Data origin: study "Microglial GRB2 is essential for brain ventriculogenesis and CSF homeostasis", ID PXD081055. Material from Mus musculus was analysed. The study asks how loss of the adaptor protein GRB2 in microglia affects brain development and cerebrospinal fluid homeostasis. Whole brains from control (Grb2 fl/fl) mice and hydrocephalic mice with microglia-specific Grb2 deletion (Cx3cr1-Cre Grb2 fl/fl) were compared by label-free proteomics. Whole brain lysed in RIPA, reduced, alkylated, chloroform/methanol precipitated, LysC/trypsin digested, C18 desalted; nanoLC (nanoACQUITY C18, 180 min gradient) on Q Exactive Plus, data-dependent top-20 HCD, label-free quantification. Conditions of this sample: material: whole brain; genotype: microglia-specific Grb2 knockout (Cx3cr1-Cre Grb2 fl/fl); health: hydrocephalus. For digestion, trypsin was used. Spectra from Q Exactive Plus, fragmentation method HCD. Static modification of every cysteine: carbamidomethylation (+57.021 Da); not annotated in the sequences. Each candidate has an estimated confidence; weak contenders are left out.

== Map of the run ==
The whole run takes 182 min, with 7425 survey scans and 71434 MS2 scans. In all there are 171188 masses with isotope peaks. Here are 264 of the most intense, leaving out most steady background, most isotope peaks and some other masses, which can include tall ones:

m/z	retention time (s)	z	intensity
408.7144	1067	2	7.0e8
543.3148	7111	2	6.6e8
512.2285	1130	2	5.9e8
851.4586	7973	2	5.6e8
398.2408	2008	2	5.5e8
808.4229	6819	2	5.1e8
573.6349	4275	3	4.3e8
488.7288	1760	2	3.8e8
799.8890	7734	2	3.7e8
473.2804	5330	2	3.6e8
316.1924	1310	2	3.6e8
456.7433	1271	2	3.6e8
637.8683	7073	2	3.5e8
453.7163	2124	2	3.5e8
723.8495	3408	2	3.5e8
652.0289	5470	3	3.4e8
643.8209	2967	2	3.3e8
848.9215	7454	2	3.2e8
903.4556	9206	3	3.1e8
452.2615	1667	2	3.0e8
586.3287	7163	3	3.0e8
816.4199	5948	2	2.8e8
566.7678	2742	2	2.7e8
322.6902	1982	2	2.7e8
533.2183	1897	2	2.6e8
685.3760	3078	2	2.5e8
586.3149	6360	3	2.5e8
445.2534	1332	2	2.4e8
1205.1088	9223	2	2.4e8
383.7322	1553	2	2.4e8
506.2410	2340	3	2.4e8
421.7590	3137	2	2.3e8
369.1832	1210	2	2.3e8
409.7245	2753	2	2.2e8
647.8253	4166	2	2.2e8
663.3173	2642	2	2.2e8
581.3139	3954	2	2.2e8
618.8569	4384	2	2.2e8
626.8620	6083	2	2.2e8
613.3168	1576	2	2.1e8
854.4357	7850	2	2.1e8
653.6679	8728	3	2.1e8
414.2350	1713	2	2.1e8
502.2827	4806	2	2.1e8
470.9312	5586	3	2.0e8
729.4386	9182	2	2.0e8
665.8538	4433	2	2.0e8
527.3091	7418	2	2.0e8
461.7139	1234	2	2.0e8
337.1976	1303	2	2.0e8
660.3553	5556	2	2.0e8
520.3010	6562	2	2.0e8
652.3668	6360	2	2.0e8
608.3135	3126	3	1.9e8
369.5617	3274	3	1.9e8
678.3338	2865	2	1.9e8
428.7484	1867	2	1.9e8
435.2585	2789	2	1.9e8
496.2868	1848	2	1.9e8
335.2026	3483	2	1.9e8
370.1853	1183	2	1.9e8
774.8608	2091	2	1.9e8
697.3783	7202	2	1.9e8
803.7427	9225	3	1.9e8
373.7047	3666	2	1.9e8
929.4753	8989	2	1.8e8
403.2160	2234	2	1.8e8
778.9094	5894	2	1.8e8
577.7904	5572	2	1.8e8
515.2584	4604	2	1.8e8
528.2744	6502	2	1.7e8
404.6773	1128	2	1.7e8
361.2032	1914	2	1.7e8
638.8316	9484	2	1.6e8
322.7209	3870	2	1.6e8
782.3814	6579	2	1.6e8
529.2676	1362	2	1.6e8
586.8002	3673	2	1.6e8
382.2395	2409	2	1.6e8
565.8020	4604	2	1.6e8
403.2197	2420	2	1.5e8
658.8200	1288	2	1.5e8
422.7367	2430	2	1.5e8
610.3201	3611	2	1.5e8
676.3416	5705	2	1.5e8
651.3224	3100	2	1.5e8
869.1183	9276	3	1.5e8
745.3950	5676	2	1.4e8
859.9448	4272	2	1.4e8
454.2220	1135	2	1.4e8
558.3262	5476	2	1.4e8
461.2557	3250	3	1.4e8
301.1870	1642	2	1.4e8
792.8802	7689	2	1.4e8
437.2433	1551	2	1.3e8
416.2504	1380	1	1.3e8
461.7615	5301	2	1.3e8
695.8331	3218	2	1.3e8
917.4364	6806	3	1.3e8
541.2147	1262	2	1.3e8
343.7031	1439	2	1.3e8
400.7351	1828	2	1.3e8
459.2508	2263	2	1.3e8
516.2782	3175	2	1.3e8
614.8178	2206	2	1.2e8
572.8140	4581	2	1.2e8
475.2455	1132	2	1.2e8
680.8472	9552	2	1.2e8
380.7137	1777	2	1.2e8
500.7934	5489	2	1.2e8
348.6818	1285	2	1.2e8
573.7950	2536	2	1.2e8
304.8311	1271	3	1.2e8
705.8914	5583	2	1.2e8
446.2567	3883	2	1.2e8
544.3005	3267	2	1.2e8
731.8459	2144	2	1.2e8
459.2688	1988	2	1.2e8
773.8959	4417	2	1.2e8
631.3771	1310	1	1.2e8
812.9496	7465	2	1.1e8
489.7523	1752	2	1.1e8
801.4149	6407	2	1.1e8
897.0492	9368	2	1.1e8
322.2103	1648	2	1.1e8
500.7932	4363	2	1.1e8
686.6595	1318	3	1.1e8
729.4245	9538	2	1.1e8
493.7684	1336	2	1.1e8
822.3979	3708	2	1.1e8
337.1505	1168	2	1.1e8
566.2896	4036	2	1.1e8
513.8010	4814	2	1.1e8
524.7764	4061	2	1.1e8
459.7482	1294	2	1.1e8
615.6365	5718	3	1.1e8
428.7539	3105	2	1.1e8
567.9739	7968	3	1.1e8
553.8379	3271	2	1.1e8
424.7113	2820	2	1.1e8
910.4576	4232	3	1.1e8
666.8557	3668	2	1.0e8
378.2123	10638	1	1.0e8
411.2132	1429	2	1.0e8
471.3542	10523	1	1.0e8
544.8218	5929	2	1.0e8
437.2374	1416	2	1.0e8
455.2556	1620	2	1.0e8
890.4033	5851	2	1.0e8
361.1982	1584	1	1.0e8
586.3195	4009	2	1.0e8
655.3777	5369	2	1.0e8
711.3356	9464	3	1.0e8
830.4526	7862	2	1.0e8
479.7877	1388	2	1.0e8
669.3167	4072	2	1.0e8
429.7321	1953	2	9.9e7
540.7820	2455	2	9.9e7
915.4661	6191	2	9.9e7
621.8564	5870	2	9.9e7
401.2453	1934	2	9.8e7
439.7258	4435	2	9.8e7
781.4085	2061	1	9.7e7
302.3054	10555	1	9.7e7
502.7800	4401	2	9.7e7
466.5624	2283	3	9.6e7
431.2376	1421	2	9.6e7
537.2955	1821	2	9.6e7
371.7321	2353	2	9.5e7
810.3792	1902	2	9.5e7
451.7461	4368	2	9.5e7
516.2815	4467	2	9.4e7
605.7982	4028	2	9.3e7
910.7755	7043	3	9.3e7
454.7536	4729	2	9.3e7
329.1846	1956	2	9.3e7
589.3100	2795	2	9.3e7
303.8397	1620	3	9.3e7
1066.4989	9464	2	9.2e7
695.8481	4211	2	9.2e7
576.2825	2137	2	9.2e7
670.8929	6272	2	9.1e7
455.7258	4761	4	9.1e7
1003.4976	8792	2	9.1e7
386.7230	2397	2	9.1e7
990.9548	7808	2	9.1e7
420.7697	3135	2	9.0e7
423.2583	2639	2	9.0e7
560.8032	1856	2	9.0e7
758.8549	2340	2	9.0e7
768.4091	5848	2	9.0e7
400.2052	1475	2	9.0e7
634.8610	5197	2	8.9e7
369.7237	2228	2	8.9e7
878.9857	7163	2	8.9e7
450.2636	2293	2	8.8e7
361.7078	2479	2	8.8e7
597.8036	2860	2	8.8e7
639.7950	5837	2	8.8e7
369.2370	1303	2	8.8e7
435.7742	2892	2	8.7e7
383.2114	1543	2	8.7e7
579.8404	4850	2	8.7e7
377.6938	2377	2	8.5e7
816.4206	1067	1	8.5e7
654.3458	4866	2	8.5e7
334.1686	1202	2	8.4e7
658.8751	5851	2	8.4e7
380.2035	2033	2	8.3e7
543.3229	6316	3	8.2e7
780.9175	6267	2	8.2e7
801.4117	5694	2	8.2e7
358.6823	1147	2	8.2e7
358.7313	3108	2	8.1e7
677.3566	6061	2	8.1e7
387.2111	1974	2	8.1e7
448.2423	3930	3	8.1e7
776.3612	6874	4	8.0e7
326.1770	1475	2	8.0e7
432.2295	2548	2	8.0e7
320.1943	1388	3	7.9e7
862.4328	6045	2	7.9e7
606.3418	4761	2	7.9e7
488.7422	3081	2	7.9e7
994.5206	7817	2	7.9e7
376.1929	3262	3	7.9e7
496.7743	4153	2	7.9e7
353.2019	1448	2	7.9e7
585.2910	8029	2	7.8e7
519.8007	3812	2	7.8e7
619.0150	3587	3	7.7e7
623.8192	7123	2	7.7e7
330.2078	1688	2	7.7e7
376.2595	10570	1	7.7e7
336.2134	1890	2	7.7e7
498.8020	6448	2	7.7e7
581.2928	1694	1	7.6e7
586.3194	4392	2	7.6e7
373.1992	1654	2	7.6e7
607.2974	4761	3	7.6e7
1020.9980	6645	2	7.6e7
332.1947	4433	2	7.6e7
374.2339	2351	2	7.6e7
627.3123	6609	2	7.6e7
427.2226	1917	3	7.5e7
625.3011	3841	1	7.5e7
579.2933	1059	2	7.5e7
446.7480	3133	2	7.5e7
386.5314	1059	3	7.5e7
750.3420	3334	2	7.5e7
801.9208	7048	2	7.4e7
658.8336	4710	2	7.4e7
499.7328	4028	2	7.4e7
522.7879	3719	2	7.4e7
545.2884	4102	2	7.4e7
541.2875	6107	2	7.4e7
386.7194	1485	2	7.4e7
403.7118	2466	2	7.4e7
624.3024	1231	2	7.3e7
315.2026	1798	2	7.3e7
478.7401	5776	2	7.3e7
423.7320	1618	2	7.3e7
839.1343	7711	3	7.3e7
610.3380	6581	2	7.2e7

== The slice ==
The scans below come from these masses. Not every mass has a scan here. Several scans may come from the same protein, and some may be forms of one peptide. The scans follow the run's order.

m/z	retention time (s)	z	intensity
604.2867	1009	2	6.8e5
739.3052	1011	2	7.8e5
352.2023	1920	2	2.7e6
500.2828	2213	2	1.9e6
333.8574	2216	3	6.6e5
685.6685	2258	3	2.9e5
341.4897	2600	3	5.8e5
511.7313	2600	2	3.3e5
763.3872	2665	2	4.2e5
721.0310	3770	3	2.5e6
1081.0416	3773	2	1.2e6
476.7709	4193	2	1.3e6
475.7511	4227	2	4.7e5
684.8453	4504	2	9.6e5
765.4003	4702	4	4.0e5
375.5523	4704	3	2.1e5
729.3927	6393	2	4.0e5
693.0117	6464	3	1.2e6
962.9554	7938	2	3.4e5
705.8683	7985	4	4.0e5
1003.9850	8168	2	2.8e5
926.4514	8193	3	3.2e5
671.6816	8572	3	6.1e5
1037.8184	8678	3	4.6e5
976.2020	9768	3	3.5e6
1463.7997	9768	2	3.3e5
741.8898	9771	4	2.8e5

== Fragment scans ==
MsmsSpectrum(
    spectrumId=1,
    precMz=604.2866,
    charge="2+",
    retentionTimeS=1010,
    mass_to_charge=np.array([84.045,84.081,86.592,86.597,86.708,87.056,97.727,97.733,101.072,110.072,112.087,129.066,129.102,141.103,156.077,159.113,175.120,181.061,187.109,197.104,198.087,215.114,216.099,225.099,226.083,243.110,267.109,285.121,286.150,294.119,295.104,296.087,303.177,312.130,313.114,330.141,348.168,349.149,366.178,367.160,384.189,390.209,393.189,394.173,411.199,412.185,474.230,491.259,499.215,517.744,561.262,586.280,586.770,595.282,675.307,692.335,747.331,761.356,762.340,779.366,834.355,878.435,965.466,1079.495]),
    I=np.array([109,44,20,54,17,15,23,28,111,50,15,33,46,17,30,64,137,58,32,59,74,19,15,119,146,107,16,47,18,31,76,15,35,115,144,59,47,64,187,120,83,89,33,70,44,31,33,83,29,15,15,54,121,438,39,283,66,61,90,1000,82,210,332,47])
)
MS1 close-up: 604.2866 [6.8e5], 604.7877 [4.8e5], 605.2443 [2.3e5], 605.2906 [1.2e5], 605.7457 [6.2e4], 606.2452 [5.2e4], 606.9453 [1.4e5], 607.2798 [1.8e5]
Proposed peptides:
#1 QNSVSSNTSQR, high, 99%
Identified fragments: 175.120 is y1, 303.177 is y2, 390.209 is y3, 491.259 is y4, 692.335 is y6, 779.366 is y7, 878.435 is y8, 965.466 is y9, 1079.495 is y10, 243.110 is b2, 330.141 is b3, 286.150 is y2-NH3, 474.230 is y4-NH3, 675.307 is y6-NH3, 761.356 is y7-H2O, 762.340 is y7-NH3, 225.099 is b2-H2O, 226.083 is b2-NH3, 312.130 is b3-H2O, 313.114 is b3-NH3, 411.199 is b4-H2O, 412.185 is b4-NH3, 499.215 is b5-NH3, 101.072 is a1, 215.114 is a2, 595.282 is prec-H2O 2+, 159.113 is int. SV-CO, 187.109 is int. SV, 84.045 is Imm-Q-NH3, 87.056 is Imm-N, 112.087 is Imm-R-NH3
Further peaks fit a co-eluting peptide: GASCSGEEEGAR, charge 2, m/z 605.24; its peaks: 129.066 is b2, 216.099 is b3, 561.262 is y5, 747.331 is y7, 834.355 is y8

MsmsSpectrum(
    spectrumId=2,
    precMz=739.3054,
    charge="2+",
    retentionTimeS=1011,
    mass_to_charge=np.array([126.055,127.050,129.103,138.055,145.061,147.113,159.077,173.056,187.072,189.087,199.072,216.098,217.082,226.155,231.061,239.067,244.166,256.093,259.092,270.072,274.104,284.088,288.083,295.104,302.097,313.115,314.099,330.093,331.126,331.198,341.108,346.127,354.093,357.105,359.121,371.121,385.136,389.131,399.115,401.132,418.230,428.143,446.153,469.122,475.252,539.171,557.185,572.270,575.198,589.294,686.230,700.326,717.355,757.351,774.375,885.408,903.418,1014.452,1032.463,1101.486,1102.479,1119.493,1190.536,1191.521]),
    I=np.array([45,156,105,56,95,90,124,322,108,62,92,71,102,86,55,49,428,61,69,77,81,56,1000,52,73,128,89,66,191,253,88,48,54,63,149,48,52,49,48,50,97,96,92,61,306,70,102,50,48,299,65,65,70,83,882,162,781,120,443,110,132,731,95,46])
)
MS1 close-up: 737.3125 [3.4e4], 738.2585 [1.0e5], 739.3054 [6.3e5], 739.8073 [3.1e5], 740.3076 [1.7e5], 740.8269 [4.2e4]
Proposed peptides:
#1 GDDASEEGQNGSSPK, high, 99%
Identified fragments: 147.113 is y1, 244.166 is y2, 331.198 is y3, 418.230 is y4, 475.252 is y5, 589.294 is y6, 717.355 is y7, 774.375 is y8, 903.418 is y9, 1032.463 is y10, 1119.493 is y11, 1190.536 is y12, 173.056 is b2, 288.083 is b3, 359.121 is b4, 446.153 is b5, 575.198 is b6, 129.103 is y1-H2O, 226.155 is y2-H2O, 572.270 is y6-NH3, 700.326 is y7-NH3, 757.351 is y8-NH3, 885.408 is y9-H2O, 1014.452 is y10-H2O, 1101.486 is y11-H2O, 270.072 is b3-H2O, 341.108 is b4-H2O, 428.143 is b5-H2O, 557.185 is b6-H2O, 686.230 is b7-H2O, 145.061 is a2, 331.126 is a4, 159.077 is int. AS, 187.072 is int. DA, 189.087 is int. SE-CO, 199.072 is int. SE-H2O, 217.082 is int. SE, 231.061 is int. DD, 256.093 is int. DAS-H2O, 259.092 is int. EE, 274.104 is int. DAS, 302.097 is int. DDA, 346.127 is int. SEE, 389.131 is int. DDAS

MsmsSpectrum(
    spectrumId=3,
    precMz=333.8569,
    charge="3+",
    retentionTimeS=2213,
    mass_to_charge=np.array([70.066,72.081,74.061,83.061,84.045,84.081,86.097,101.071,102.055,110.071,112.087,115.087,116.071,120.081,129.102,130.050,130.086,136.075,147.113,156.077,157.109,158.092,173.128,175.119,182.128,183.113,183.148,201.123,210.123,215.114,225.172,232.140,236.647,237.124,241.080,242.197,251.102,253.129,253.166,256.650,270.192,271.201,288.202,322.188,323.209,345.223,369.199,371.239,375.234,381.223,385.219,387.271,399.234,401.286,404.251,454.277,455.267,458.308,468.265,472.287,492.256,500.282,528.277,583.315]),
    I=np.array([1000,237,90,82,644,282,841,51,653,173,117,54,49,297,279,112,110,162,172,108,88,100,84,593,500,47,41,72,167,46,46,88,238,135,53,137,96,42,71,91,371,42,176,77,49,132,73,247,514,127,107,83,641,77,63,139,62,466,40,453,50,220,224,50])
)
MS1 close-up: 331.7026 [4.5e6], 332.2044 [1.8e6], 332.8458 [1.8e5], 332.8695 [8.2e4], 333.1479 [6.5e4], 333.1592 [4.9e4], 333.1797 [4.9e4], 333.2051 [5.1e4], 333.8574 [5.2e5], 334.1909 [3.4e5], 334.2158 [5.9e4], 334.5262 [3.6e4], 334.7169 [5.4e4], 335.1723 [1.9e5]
Proposed peptides:
#1 RLEEPSLR, high, 99%
Identified fragments: 175.119 is y1, 288.202 is y2, 375.234 is y3, 472.287 is y4, 236.647 is y4 2+, 270.192 is b2, 399.234 is b3, 528.277 is b4, 157.109 is y1-H2O, 158.092 is y1-NH3, 454.277 is y4-H2O, 583.315 is y5-H2O, 253.166 is b2-NH3, 381.223 is b3-H2O, 242.197 is a2, 371.239 is a3, 500.282 is prec 2+, 173.128 is int. SL-CO, 183.113 is int. SL-H2O, 201.123 is int. SL, 70.066 is Imm-P, 84.045 is Imm-E-H2O, 86.097 is Imm-L/I, 102.055 is Imm-E, 112.087 is Imm-R-NH3

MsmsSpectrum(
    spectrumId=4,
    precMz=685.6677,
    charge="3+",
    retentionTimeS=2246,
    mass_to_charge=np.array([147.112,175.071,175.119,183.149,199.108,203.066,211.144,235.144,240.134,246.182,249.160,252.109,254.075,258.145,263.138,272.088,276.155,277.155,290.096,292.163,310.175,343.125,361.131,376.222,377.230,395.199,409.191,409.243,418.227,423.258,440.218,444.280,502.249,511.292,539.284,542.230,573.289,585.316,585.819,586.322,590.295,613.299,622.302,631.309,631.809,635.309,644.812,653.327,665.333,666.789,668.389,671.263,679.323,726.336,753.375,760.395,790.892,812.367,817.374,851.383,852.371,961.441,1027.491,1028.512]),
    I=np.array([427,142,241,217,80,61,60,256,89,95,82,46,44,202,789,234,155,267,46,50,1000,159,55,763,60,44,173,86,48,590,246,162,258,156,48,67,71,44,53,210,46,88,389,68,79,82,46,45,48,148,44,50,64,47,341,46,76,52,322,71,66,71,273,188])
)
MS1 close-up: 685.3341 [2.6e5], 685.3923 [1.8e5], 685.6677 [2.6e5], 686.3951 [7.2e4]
Proposed peptides:
#1 DSSALNHSSKPLPM[Oxidation]APEEK with an M+1 precursor, high, 99%
Identified fragments: 147.112 is y1, 276.155 is y2, 502.249 is y4, 573.289 is y5, 817.374 is y7, 409.191 is y7 2+, 665.333 is y12 2+, 790.892 is y14 2+, 203.066 is b2, 290.096 is b3, 361.131 is b4, 812.367 is b8, 1027.491 is b10, 258.145 is y2-H2O, 753.375 is y7-CH4SO, 613.299 is y11-NH3 2+, 272.088 is b3-H2O, 343.125 is b4-H2O, 175.071 is a2, 679.323 is prec-H2O 3+, 542.230 is int. PM[Oxidation]APE

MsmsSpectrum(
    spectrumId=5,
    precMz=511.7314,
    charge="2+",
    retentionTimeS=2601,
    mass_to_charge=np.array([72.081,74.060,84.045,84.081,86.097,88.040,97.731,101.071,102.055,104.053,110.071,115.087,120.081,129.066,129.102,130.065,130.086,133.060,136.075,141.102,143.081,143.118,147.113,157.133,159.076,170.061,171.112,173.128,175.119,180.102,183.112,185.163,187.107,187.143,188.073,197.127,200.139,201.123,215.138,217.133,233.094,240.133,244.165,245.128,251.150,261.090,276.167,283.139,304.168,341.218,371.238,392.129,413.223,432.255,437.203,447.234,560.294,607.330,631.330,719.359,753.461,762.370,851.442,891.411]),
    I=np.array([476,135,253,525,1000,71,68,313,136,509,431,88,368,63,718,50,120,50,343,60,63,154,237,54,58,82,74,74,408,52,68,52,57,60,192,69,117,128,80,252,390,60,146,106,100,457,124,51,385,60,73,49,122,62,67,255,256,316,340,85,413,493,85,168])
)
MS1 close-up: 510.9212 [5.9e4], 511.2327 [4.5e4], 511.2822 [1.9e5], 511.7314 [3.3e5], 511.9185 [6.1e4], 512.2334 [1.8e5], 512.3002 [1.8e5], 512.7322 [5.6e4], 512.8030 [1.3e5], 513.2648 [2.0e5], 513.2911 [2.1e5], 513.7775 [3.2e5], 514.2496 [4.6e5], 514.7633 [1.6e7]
Proposed peptides:
#1 MEMAFHTR, high, 99%
Identified fragments: 175.119 is y1, 276.167 is y2, 413.223 is y3, 560.294 is y4, 631.330 is y5, 762.370 is y6, 891.411 is y7, 261.090 is b2, 392.129 is b3, 437.203 is y7-H2O 2+, 233.094 is a2, 74.060 is Imm-T, 84.045 is Imm-E-H2O, 102.055 is Imm-E, 104.053 is Imm-M, 110.071 is Imm-H, 120.081 is Imm-F

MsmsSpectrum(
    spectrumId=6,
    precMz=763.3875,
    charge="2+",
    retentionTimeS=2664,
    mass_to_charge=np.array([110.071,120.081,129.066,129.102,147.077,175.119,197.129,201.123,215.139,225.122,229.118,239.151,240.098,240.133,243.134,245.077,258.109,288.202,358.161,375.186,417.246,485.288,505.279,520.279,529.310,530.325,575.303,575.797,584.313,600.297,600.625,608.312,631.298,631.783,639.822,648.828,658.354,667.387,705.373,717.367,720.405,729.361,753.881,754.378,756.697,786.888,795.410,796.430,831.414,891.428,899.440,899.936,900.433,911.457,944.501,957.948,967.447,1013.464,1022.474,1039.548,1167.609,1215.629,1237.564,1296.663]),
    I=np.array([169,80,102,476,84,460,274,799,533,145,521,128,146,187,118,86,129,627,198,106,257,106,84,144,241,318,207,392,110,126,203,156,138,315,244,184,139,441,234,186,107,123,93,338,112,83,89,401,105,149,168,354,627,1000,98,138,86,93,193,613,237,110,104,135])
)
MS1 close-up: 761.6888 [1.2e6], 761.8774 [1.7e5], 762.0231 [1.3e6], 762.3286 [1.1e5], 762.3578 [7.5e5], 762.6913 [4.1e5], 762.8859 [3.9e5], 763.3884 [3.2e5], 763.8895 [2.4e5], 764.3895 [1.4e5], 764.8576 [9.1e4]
Proposed peptides: no peptide assigned

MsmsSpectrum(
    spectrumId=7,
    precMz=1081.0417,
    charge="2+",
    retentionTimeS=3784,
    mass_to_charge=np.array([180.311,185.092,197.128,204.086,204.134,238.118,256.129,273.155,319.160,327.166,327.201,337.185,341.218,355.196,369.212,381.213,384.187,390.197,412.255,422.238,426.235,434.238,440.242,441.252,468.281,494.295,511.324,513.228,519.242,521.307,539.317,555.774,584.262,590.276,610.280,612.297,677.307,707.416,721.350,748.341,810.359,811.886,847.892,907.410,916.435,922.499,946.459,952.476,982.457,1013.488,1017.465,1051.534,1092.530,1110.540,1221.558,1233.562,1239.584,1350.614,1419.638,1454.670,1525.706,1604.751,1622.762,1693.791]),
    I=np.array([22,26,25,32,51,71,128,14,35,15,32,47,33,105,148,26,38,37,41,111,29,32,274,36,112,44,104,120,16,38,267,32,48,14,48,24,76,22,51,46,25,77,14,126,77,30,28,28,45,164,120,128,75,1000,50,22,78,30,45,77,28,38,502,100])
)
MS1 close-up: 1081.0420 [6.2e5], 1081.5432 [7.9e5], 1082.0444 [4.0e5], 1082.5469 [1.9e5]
Proposed peptides:
#1 VPSALAPASQEPPPAASAEADGK, high, 99%
Identified fragments: 204.134 is y2, 319.160 is y3, 390.197 is y4, 519.242 is y5, 590.276 is y6, 677.307 is y7, 748.341 is y8, 916.435 is y10, 1013.488 is y11, 1110.540 is y12, 555.774 is y12 2+, 1239.584 is y13, 1454.670 is y15, 1525.706 is y16, 1622.762 is y17, 811.886 is y17 2+, 1693.791 is y18, 197.128 is b2, 355.196 is b4, 468.281 is b5, 539.317 is b6, 707.416 is b8, 922.499 is b10, 1051.534 is b11, 1092.530 is y12-H2O, 1221.558 is y13-H2O, 1350.614 is y14-NH3, 1604.751 is y17-H2O, 337.185 is b4-H2O, 521.307 is b6-H2O, 327.201 is a4, 511.324 is a6, 185.092 is int. PS, 238.118 is int. PSA-H2O, 256.129 is int. PSA, 327.166 is int. APAS, 369.212 is int. PSAL, 384.187 is int. PASQ, 434.238 is int. PPPAA, 513.228 is int. PASQE, 610.280 is int. PASQEP

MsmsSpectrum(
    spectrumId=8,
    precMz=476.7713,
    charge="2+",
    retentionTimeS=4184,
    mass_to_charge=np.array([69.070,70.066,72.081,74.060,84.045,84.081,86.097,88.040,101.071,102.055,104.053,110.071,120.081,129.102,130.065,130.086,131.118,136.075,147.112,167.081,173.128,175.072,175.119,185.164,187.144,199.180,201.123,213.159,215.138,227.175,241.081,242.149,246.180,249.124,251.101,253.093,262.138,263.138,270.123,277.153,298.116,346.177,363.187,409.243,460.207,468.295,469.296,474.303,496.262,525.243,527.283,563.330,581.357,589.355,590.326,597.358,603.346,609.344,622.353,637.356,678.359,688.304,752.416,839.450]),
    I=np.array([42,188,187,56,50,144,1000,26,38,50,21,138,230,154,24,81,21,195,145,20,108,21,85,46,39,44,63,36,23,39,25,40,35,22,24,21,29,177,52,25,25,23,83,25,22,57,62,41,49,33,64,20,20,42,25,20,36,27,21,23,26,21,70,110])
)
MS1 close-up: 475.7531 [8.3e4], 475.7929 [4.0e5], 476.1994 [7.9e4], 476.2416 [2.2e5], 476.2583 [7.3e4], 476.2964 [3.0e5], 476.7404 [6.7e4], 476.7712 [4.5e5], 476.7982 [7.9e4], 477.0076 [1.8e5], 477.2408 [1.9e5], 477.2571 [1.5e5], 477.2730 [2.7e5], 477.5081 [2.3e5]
Proposed peptides:
#1 ISYLLTDK, fairly high, 95%
Identified fragments: 147.112 is y1, 262.138 is y2, 363.187 is y3, 589.355 is y5, 752.416 is y6, 839.450 is y7, 201.123 is b2, 129.102 is y1-H2O, 130.086 is y1-NH3, 346.177 is b3-H2O, 173.128 is a2, 187.144 is int. LT-CO, 199.180 is int. LL-CO, 215.138 is int. LT, 227.175 is int. LL, 251.101 is int. SY, 277.153 is int. YL, 74.060 is Imm-T, 84.081 is Imm-K-NH3, 86.097 is Imm-L/I, 88.040 is Imm-D, 136.075 is Imm-Y

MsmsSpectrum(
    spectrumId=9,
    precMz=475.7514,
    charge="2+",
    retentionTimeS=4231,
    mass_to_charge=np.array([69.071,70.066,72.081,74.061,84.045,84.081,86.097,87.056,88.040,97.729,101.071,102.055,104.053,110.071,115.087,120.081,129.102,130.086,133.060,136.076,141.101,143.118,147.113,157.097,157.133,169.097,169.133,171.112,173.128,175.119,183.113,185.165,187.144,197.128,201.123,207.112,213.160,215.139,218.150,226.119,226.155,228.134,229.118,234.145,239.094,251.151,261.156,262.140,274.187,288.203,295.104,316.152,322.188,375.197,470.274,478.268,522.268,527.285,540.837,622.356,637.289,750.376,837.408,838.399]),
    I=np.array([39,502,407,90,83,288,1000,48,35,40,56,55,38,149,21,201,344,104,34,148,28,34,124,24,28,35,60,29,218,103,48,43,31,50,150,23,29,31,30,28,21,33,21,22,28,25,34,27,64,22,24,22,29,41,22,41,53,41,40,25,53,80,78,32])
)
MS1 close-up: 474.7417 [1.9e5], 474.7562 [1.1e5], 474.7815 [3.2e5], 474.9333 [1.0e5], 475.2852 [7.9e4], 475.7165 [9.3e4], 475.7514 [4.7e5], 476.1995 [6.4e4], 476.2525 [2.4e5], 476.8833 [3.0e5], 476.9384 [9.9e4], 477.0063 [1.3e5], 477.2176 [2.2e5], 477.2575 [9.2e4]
Proposed peptides:
#1 ISLDFNNK, high, 99%
Identified fragments: 147.113 is y1, 261.156 is y2, 375.197 is y3, 522.268 is y4, 637.289 is y5, 750.376 is y6, 837.408 is y7, 201.123 is b2, 129.102 is y1-H2O, 130.086 is y1-NH3, 183.113 is b2-H2O, 173.128 is a2, 316.152 is int. SLD, 84.081 is Imm-K-NH3, 86.097 is Imm-L/I, 87.056 is Imm-N, 88.040 is Imm-D, 120.081 is Imm-F

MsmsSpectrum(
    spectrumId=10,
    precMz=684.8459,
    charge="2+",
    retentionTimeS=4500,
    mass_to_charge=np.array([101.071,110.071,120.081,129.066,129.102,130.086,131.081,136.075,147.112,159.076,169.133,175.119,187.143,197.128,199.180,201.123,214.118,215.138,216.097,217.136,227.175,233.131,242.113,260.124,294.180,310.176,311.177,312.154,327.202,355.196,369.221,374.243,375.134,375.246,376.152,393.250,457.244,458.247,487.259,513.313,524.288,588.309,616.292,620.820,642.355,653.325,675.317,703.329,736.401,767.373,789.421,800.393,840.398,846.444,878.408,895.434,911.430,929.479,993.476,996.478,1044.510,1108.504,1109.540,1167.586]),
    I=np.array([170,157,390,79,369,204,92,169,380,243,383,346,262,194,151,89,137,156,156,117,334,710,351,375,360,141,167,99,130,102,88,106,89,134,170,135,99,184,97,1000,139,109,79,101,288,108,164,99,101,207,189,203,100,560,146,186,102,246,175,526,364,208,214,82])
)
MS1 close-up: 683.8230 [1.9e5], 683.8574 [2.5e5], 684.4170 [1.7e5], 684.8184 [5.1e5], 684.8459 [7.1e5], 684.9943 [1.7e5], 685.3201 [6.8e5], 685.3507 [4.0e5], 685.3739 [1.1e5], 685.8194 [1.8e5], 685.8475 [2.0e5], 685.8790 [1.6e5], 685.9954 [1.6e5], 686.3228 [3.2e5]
Proposed peptides:
#1 TGTLTQNEMVFK, high, 99%
Identified fragments: 147.112 is y1, 294.180 is y2, 393.250 is y3, 524.288 is y4, 653.325 is y5, 767.373 is y6, 895.434 is y7, 996.478 is y8, 159.076 is b2, 260.124 is b3, 129.102 is y1-H2O, 130.086 is y1-NH3, 878.408 is y7-NH3, 242.113 is b3-H2O, 355.196 is b4-H2O, 131.081 is a2, 375.134 is int. NEM, 101.071 is Imm-Q, 120.081 is Imm-F

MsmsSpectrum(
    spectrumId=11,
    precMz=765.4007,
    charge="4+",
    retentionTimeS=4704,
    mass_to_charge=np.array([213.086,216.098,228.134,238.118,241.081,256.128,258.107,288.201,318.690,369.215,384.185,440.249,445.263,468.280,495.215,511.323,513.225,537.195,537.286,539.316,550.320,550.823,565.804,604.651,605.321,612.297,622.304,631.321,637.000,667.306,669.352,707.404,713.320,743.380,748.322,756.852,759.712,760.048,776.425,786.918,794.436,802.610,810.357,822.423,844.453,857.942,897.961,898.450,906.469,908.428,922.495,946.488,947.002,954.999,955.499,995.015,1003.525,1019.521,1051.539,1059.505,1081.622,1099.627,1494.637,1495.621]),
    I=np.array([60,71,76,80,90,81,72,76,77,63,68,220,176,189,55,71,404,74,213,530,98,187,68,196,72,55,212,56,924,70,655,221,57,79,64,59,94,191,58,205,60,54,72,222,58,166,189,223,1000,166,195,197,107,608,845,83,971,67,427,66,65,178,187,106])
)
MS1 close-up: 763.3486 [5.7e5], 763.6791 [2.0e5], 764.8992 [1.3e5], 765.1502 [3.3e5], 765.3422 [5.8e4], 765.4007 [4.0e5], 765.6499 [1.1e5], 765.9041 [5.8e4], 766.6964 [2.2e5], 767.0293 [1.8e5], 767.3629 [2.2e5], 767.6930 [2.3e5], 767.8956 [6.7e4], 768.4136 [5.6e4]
Proposed peptides:
#1 VPSALAPASQEPPPAASAEADGKLIQDNRR with an M+2 precursor, medium, 80%
#2 PVSALAPASQEPPPAASAEADGKLIQDNRR with an M+2 precursor, very low, 5%
Identified fragments (first sequence): 445.263 is y3, 1099.627 is y9, 550.320 is y9 2+, 743.380 is y13 2+, 786.918 is y14 2+, 822.423 is y15 2+, 857.942 is y16 2+, 906.469 is y17 2+, 604.651 is y17 3+, 954.999 is y18 2+, 637.000 is y18 3+, 1003.525 is y19 2+, 669.352 is y19 3+, 468.280 is b5, 539.316 is b6, 707.404 is b8, 794.436 is b9, 922.495 is b10, 1051.539 is b11, 1081.622 is y9-H2O, 897.961 is y17-NH3 2+, 946.488 is y18-NH3 2+, 995.015 is y19-NH3 2+, 776.425 is b9-H2O, 511.323 is a6, 1019.521 is prec 3+, 216.098 is int. SQ, 238.118 is int. PSA-H2O, 256.128 is int. PSA, 258.107 is int. QE, 369.215 is int. PSAL, 384.185 is int. PASQ, 440.249 is int. PSALA, 513.225 is int. PASQE, 550.823 is y9 2+ isotope, 955.499 is y18 2+ isotope

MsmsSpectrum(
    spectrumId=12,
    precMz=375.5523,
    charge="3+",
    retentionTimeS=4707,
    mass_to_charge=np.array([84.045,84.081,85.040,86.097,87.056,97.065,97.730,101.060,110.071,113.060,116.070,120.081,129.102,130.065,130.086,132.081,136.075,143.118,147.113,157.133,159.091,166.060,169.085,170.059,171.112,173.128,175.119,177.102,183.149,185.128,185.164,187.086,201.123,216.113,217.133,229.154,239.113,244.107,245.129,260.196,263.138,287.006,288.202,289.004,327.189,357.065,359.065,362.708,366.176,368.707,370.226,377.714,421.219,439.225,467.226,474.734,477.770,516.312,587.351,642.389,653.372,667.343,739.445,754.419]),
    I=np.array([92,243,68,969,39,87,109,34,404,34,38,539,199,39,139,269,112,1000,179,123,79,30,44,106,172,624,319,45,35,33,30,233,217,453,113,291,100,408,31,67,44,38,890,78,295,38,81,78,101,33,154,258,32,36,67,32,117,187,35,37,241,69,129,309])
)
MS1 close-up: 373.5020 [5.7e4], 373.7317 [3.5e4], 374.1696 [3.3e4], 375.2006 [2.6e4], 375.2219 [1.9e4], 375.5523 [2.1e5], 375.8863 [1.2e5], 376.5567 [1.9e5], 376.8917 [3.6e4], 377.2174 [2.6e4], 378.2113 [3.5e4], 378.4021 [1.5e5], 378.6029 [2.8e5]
Proposed peptides:
#1 AVSLTHLDLR, high, 99%
Identified fragments: 175.119 is y1, 288.202 is y2, 516.312 is y4, 653.372 is y5, 327.189 is y5 2+, 754.419 is y6, 377.714 is y6 2+, 477.770 is y8 2+, 171.112 is b2, 368.707 is y6-H2O 2+, 143.118 is a2, 173.128 is int. SL-CO, 201.123 is int. SL, 239.113 is int. TH, 366.176 is int. HLD, 439.225 is int. SLTH, 467.226 is int. THLD, 86.097 is Imm-L/I, 110.071 is Imm-H

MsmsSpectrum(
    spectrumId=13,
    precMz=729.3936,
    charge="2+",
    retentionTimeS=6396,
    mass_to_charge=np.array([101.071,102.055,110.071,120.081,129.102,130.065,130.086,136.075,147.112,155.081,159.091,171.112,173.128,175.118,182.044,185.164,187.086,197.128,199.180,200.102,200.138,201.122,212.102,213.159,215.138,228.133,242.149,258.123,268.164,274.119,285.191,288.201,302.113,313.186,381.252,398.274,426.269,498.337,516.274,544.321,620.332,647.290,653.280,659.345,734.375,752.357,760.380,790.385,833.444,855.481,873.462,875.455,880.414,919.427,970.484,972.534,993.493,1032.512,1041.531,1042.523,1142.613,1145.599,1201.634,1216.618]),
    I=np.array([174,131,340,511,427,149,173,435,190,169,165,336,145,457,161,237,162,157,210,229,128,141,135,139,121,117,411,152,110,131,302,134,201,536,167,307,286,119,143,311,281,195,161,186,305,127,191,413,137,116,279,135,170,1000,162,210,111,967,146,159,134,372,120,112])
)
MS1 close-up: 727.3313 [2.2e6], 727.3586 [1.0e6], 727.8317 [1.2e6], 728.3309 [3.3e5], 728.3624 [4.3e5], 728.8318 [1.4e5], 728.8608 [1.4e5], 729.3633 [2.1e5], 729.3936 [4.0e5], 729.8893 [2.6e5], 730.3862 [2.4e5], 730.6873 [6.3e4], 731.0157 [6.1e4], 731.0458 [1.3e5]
Proposed peptides:
#1 LGAALIEMDQQLR, high, 99%
Identified fragments: 175.118 is y1, 288.201 is y2, 544.321 is y4, 659.345 is y5, 790.385 is y6, 919.427 is y7, 1032.512 is y8, 1145.599 is y9, 171.112 is b2, 242.149 is b3, 313.186 is b4, 426.269 is b5, 1042.523 is b10, 285.191 is a4, 398.274 is a5, 200.102 is int. GAA, 101.071 is Imm-Q, 102.055 is Imm-E
Further peaks fit a co-eluting peptide: AWTQVLLGQAEDK, charge 2, m/z 729.88; its peaks: 147.112 is y1, 258.123 is b2, 760.380 is y7, 873.462 is y8, 972.534 is y9, 1201.634 is y11

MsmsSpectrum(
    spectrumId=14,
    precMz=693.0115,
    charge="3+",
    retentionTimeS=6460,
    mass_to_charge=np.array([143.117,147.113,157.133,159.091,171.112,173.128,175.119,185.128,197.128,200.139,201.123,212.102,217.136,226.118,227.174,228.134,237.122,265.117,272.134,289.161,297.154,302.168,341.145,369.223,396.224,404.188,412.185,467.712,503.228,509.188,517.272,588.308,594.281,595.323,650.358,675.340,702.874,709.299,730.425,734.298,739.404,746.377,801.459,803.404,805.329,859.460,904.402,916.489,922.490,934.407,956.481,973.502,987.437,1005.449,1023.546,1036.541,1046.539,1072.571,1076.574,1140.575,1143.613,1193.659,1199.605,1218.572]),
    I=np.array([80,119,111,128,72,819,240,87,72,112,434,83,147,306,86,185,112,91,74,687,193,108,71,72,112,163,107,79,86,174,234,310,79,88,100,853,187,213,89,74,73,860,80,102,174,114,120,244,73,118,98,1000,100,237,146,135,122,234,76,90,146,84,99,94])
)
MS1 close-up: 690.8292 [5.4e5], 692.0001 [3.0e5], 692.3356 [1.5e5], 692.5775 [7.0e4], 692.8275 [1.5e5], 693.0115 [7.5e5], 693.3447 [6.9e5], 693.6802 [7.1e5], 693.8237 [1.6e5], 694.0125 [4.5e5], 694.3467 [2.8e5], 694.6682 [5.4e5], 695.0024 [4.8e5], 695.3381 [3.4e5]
Proposed peptides:
#1 TVTYEDPQAVGGLASALDNR, high, 99%
Identified fragments: 175.119 is y1, 289.161 is y2, 404.188 is y3, 517.272 is y4, 588.308 is y5, 675.340 is y6, 746.377 is y7, 859.460 is y8, 916.489 is y9, 973.502 is y10, 1072.571 is y11, 1143.613 is y12, 201.123 is b2, 302.168 is b3, 594.281 is b5, 709.299 is b6, 934.407 is b8, 1005.449 is b9, 272.134 is y2-NH3, 956.481 is y10-NH3, 987.437 is b9-H2O, 173.128 is a2, 143.117 is int. AV-CO, 157.133 is int. LA-CO, 171.112 is int. AV, 185.128 is int. LA, 226.118 is int. PQ, 228.134 is int. AVG, 237.122 is int. TY-CO, 265.117 is int. TY, 297.154 is int. PQA, 341.145 is int. DPQ, 396.224 is int. PQAV, 412.185 is int. DPQA, 509.188 is int. TYED

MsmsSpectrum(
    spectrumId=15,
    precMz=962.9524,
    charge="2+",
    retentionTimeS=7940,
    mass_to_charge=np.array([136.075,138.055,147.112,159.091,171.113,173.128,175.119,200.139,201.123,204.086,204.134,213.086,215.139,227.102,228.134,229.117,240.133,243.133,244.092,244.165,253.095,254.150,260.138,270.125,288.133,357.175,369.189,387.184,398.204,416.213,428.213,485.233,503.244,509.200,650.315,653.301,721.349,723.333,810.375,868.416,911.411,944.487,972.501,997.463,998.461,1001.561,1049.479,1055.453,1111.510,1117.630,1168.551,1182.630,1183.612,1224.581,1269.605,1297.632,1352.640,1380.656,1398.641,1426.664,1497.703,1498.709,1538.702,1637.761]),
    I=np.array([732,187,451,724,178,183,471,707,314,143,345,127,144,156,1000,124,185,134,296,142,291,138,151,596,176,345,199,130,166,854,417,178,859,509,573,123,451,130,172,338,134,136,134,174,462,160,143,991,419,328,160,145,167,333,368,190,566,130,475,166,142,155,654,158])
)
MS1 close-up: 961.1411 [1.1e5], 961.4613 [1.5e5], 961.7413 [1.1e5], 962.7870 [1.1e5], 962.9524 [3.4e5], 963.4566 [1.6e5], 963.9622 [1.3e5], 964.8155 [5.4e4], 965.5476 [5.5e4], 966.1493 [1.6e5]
Proposed peptides:
#1 WTVGEGALNEFAFSPDGK, fairly high, 90%
Identified fragments: 147.112 is y1, 204.134 is y2, 416.213 is y4, 503.244 is y5, 650.315 is y6, 721.349 is y7, 868.416 is y8, 997.463 is y9, 1111.510 is y10, 1224.581 is y11, 1352.640 is y13, 1538.702 is y15, 1637.761 is y16, 288.133 is b2, 398.204 is y4-H2O, 485.233 is y5-H2O, 810.375 is y16-H2O 2+, 270.125 is b2-H2O, 369.189 is b3-H2O, 911.411 is b9-NH3, 260.138 is a2, 173.128 is int. TV-CO, 200.139 is int. LN-CO, 201.123 is int. TV, 213.086 is int. PD, 228.134 is int. LN, 244.092 is int. NE, 357.175 is int. LNE, 387.184 is int. TVGE, 428.213 is int. ALNE, 159.091 is Imm-W

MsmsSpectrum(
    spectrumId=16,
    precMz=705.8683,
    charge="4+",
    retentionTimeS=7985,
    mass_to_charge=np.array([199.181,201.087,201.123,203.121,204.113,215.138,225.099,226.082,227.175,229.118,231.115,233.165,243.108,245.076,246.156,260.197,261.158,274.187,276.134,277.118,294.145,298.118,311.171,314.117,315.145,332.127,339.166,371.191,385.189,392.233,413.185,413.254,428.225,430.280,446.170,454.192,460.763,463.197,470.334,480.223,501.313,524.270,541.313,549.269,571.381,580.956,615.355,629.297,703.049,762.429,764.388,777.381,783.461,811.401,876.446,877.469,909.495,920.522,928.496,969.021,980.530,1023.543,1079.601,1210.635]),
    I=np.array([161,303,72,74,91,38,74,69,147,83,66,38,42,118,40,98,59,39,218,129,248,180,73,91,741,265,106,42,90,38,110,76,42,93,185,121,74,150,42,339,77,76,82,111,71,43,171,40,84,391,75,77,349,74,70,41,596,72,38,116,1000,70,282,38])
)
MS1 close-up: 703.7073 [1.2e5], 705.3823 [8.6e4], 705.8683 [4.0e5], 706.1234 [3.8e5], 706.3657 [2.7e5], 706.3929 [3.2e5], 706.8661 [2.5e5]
Proposed peptides:
#1 QNLDELGIGTYHN[Deamidated]IAFIHPDTPIIK, very low, 30%
#2 QNLDELGIGTYHNIAFIHPDTPIIK with an M+1 precursor, very low, 15%
#3 Q[Deamidated]NLDELGIGTYHNIAFIHPDTPIIK, very low, 5%
Identified fragments (first sequence): 260.197 is y2, 470.334 is y4, 571.381 is y5, 783.461 is y7, 392.233 is y7 2+, 920.522 is y8, 460.763 is y8 2+, 243.108 is b2, 225.099 is b2-H2O, 226.082 is b2-NH3, 339.166 is b3-NH3, 454.192 is b4-NH3

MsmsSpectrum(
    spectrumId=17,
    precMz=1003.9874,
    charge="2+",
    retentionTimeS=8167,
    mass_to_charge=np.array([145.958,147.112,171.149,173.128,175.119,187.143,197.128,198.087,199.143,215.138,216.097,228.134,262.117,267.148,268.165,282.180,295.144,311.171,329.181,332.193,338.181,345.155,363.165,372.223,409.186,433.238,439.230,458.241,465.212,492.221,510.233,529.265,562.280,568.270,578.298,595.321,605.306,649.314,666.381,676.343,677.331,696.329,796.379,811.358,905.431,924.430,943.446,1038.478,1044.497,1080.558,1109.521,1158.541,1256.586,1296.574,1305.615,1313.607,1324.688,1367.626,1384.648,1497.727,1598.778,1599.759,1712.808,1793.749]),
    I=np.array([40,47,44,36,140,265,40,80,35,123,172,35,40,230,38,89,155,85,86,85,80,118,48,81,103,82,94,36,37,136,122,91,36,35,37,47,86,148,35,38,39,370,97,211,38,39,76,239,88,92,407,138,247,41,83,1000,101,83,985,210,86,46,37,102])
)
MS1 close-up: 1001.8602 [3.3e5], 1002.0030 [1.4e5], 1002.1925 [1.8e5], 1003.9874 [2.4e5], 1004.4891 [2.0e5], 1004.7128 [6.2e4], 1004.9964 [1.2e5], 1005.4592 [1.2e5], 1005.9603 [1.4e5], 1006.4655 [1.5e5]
Proposed peptides:
#1 FFNTLAGFANIDQETYR, high, 99%
Identified fragments: 175.119 is y1, 338.181 is y2, 439.230 is y3, 568.270 is y4, 696.329 is y5, 811.358 is y6, 924.430 is y7, 1038.478 is y8, 1109.521 is y9, 1256.586 is y10, 1313.607 is y11, 1384.648 is y12, 1497.727 is y13, 1598.778 is y14, 1712.808 is y15, 295.144 is b2, 409.186 is b3, 510.233 is b4, 1296.574 is y11-NH3, 1367.626 is y12-NH3, 492.221 is b4-H2O, 605.306 is b5-H2O, 676.343 is b6-H2O, 677.331 is b6-NH3, 267.148 is a2, 187.143 is int. TL-CO, 197.128 is int. TL-H2O, 198.087 is int. NT-H2O, 215.138 is int. TL, 216.097 is int. NT, 228.134 is int. NI, 262.117 is int. FN, 311.171 is int. NTL-H2O, 329.181 is int. NTL, 345.155 is int. FNT-H2O, 363.165 is int. FNT

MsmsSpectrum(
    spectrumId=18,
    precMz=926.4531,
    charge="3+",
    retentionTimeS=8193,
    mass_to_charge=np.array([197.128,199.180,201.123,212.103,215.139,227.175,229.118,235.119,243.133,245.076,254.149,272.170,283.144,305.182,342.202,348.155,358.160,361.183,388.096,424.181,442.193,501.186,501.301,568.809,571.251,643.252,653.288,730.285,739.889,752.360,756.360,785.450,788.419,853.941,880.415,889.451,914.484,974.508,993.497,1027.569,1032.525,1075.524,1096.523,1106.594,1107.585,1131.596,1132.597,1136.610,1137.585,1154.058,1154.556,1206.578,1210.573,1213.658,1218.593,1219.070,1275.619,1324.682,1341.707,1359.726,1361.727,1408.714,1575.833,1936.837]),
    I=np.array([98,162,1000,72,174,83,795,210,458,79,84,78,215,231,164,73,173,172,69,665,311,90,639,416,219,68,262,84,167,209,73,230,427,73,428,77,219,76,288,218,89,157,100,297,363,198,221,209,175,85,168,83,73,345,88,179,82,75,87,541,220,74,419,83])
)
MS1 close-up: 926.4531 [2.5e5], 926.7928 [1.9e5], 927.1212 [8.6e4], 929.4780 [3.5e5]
Proposed peptides:
#1 DIIEDEDGIAMPHQWLEGNLPVSAK, high, 99%
Identified fragments: 305.182 is y3, 501.301 is y5, 785.450 is y8, 914.484 is y9, 1027.569 is y10, 1213.658 is y11, 1341.707 is y12, 739.889 is y13 2+, 1575.833 is y14, 788.419 is y14 2+, 853.941 is y15 2+, 889.451 is y16 2+, 974.508 is y18 2+, 1154.058 is y21 2+, 1218.593 is y22 2+, 229.118 is b2, 342.202 is b3, 1324.682 is y12-NH3, 201.123 is a2, 358.160 is int. IED, 1154.556 is y21 2+ isotope

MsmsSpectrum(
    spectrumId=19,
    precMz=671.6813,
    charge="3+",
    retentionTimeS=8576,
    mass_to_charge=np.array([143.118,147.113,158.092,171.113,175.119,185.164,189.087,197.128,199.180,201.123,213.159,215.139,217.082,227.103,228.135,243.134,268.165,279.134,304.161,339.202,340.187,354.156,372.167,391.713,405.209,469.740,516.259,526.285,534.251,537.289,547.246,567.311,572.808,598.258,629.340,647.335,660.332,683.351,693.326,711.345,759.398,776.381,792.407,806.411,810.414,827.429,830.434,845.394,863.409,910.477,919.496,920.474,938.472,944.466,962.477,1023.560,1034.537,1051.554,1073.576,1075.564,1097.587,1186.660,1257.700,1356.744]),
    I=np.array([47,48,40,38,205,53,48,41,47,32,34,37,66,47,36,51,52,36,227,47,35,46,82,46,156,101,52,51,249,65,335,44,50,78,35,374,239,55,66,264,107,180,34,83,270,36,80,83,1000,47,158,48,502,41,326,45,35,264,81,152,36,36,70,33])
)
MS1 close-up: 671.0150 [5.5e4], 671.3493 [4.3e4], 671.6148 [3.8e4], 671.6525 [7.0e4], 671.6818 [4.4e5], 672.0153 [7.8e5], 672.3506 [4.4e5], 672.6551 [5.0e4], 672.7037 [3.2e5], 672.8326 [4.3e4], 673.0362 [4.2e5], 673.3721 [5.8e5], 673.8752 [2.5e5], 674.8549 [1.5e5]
Proposed peptides:
#1 FSHPEIVQLVSELETER, high, 99%
Identified fragments: 175.119 is y1, 304.161 is y2, 405.209 is y3, 534.251 is y4, 647.335 is y5, 776.381 is y6, 863.409 is y7, 962.477 is y8, 1075.564 is y9, 372.167 is b3, 598.258 is b5, 711.345 is b6, 810.414 is b7, 938.472 is b8, 469.740 is b8 2+, 1051.554 is b9, 526.285 is b9 2+, 158.092 is y1-NH3, 845.394 is y7-H2O, 944.466 is y8-H2O, 354.156 is b3-H2O, 792.407 is b7-H2O, 1034.537 is b9-NH3, 683.351 is a6, 910.477 is a8, 1023.560 is a9, 185.164 is int. IV-CO, 189.087 is int. SE-CO, 213.159 is int. IV, 215.139 is int. EI-CO, 217.082 is int. SE, 227.103 is int. PE, 228.135 is int. VQ, 243.134 is int. EI, 340.187 is int. PEI, 567.311 is int. PEIVQ

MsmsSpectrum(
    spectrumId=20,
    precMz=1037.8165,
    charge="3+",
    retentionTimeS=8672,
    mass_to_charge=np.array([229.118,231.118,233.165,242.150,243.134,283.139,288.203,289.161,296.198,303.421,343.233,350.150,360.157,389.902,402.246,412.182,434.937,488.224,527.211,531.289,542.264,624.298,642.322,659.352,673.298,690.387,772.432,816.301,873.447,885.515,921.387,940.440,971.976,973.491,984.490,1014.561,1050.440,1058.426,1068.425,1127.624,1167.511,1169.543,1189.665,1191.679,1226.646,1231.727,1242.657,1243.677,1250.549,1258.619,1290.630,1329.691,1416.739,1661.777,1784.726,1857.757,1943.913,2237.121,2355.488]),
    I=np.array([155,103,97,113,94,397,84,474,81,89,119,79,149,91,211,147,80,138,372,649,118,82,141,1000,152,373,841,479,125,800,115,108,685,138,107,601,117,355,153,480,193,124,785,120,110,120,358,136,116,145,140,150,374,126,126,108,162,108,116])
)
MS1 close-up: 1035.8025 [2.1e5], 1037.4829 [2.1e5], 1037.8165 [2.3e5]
Proposed peptides:
#1 VMSEM[Oxidation]LTEMVPGQEDSSDLELLQELNR with an M+2 precursor, low, 55%
#2 VMSEMLTEM[Oxidation]VPGQEDSSDLELLQELNR with an M+2 precursor, very low, 30%
#3 VM[Oxidation]SEMLTEMVPGQEDSSDLELLQELNR with an M+2 precursor, very low, 10%
Identified fragments (first sequence): 289.161 is y2, 402.246 is y3, 531.289 is y4, 659.352 is y5, 772.432 is y6, 885.515 is y7, 1014.561 is y8, 1127.624 is y9, 1242.657 is y10, 1329.691 is y11, 1416.739 is y12, 971.976 is y17 2+, 1258.619 is y22 2+, 231.118 is b2, 1068.425 is b9, 1167.511 is b10, 642.322 is y5-NH3, 1050.440 is b9-H2O, 229.118 is int. DL, 242.150 is int. LQ, 243.134 is int. LE, 283.139 is int. PGQ, 360.157 is int. EMV, 412.182 is int. PGQE, 527.211 is int. PGQED

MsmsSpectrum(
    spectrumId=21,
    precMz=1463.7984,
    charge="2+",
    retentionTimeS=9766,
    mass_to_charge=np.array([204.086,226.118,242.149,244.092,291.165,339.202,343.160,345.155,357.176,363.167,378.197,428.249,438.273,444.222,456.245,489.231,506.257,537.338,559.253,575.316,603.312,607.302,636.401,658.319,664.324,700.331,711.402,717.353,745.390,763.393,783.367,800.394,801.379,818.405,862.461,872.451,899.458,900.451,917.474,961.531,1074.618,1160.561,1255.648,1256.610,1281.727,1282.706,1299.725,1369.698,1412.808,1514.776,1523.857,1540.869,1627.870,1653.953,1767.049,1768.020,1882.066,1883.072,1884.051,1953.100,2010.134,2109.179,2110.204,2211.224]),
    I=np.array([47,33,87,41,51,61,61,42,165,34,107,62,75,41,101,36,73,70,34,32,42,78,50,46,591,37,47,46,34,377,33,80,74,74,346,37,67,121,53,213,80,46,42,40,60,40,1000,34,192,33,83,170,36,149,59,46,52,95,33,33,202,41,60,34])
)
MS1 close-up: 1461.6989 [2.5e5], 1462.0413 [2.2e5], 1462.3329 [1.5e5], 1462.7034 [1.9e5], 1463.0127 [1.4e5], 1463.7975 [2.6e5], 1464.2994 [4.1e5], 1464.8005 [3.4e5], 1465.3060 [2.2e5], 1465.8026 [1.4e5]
Proposed peptides:
#1 LQDVFNTVGADIIQLPQIVVVGTQSSGK, high, 99%
Identified fragments: 291.165 is y3, 378.197 is y4, 506.257 is y5, 607.302 is y6, 664.324 is y7, 763.393 is y8, 862.461 is y9, 961.531 is y10, 1074.618 is y11, 1299.725 is y13, 1412.808 is y14, 1540.869 is y15, 1653.953 is y16, 1767.049 is y17, 1882.066 is y18, 1953.100 is y19, 2010.134 is y20, 2109.179 is y21, 242.149 is b2, 357.176 is b3, 456.245 is b4, 603.312 is b5, 717.353 is b6, 818.405 is b7, 917.474 is b8, 1160.561 is b11, 1514.776 is b14, 1627.870 is b15, 489.231 is y5-NH3, 745.390 is y8-H2O, 1281.727 is y13-H2O, 1282.706 is y13-NH3, 1523.857 is y15-NH3, 700.331 is b6-NH3, 800.394 is b7-H2O, 801.379 is b7-NH3, 899.458 is b8-H2O, 900.451 is b8-NH3, 1256.610 is b12-NH3, 1369.698 is b13-NH3, 428.249 is a4, 575.316 is a5, 226.118 is int. PQ, 244.092 is int. QD, 339.202 is int. QLP, 343.160 is int. QDV, 345.155 is int. FNT-H2O, 363.167 is int. FNT, 438.273 is int. PQIV, 537.338 is int. PQIVV, 1883.072 is y18 isotope

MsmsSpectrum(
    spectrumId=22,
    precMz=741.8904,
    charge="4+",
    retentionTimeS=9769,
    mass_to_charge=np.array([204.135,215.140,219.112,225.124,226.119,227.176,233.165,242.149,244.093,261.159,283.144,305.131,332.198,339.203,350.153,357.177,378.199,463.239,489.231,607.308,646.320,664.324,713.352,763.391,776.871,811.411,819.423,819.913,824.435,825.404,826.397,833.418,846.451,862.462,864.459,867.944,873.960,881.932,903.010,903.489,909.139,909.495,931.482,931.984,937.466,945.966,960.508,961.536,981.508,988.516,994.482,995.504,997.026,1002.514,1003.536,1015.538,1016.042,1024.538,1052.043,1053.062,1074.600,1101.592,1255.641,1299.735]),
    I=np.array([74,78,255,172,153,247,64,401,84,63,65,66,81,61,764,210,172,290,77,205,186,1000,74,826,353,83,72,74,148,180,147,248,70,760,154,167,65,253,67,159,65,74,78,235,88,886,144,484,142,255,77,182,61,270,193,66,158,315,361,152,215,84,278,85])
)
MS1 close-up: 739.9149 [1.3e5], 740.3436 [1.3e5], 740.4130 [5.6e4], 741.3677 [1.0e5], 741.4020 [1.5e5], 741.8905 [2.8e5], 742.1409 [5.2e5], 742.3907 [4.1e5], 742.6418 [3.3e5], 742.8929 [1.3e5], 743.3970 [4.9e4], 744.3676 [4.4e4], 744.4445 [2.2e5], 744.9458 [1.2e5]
Proposed peptides: none found

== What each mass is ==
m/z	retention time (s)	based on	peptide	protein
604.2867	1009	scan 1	QNSVSSNTSQR	Tom1
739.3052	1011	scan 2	GDDASEEGQNGSSPK	Add1
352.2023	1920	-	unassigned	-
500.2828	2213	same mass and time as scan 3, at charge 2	RLEEPSLR	Dnm1l
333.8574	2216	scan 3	RLEEPSLR	Dnm1l
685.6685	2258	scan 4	DSSALNHSSKPLPM[Oxidation]APEEK with an M+1 precursor	Pak3
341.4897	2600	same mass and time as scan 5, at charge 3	MEMAFHTR	Nln
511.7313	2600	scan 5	MEMAFHTR	Nln
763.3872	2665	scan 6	unassigned	-
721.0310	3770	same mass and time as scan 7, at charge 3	VPSALAPASQEPPPAASAEADGK	Dnm1l
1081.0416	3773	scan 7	VPSALAPASQEPPPAASAEADGK	Dnm1l
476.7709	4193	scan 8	ISYLLTDK	Atp9a
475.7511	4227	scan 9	ISLDFNNK	Dgkd
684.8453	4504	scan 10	TGTLTQNEMVFK	Atp9a (or a close relative)
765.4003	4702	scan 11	VPSALAPASQEPPPAASAEADGKLIQDNRR with an M+2 precursor (uncertain)	Dnm1l, if the peptide is right
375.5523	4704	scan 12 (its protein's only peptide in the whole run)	AVSLTHLDLR	Slitrk3 (rests on one peptide)
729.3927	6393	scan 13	LGAALIEMDQQLR	Dgkd
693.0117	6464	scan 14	TVTYEDPQAVGGLASALDNR	Tom1l2
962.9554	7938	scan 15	WTVGEGALNEFAFSPDGK	Wdr20
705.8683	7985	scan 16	QNLDELGIGTYHN[Deamidated]IAFIHPDTPIIK (only a guess)	Prkag2, if the peptide is right
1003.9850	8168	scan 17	FFNTLAGFANIDQETYR	Ptk2b
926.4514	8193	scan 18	DIIEDEDGIAMPHQWLEGNLPVSAK	Dgkd
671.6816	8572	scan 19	FSHPEIVQLVSELETER	Hddc2
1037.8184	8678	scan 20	VMSEM[Oxidation]LTEMVPGQEDSSDLELLQELNR with an M+2 precursor (site uncertain)	Tom1l2
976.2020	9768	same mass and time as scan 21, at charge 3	LQDVFNTVGADIIQLPQIVVVGTQSSGK	Dnm1l
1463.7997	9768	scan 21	LQDVFNTVGADIIQLPQIVVVGTQSSGK	Dnm1l
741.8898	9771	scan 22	unassigned	-

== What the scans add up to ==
- Scans 3, 7 and 21: 3 peptides of Dynamin-1-like protein (Dnm1l, Q8K1M6). These scans cover residues 11-38, 423-430 and 536-558 of its 736 residues. Scan 11 may belong here too.
- Scans 8 and 10: 2 peptides of Probable phospholipid-transporting ATPase IIA (Atp9a, O70228). These scans cover residues 385-404 of its 1047 residues. 1 of the peptides could also come from a close relative.
- Scans 9, 13 and 18: 3 peptides of Diacylglycerol kinase delta (Dgkd, E9PUQ8). These scans cover residues 224-248, 778-785 and 1074-1086 of its 1220 residues.
- Scans 14 and 20: 2 peptides of TOM1-like protein 2 (Tom1l2, Q5SRX1). These scans cover residues 237-263 and 401-420 of its 507 residues.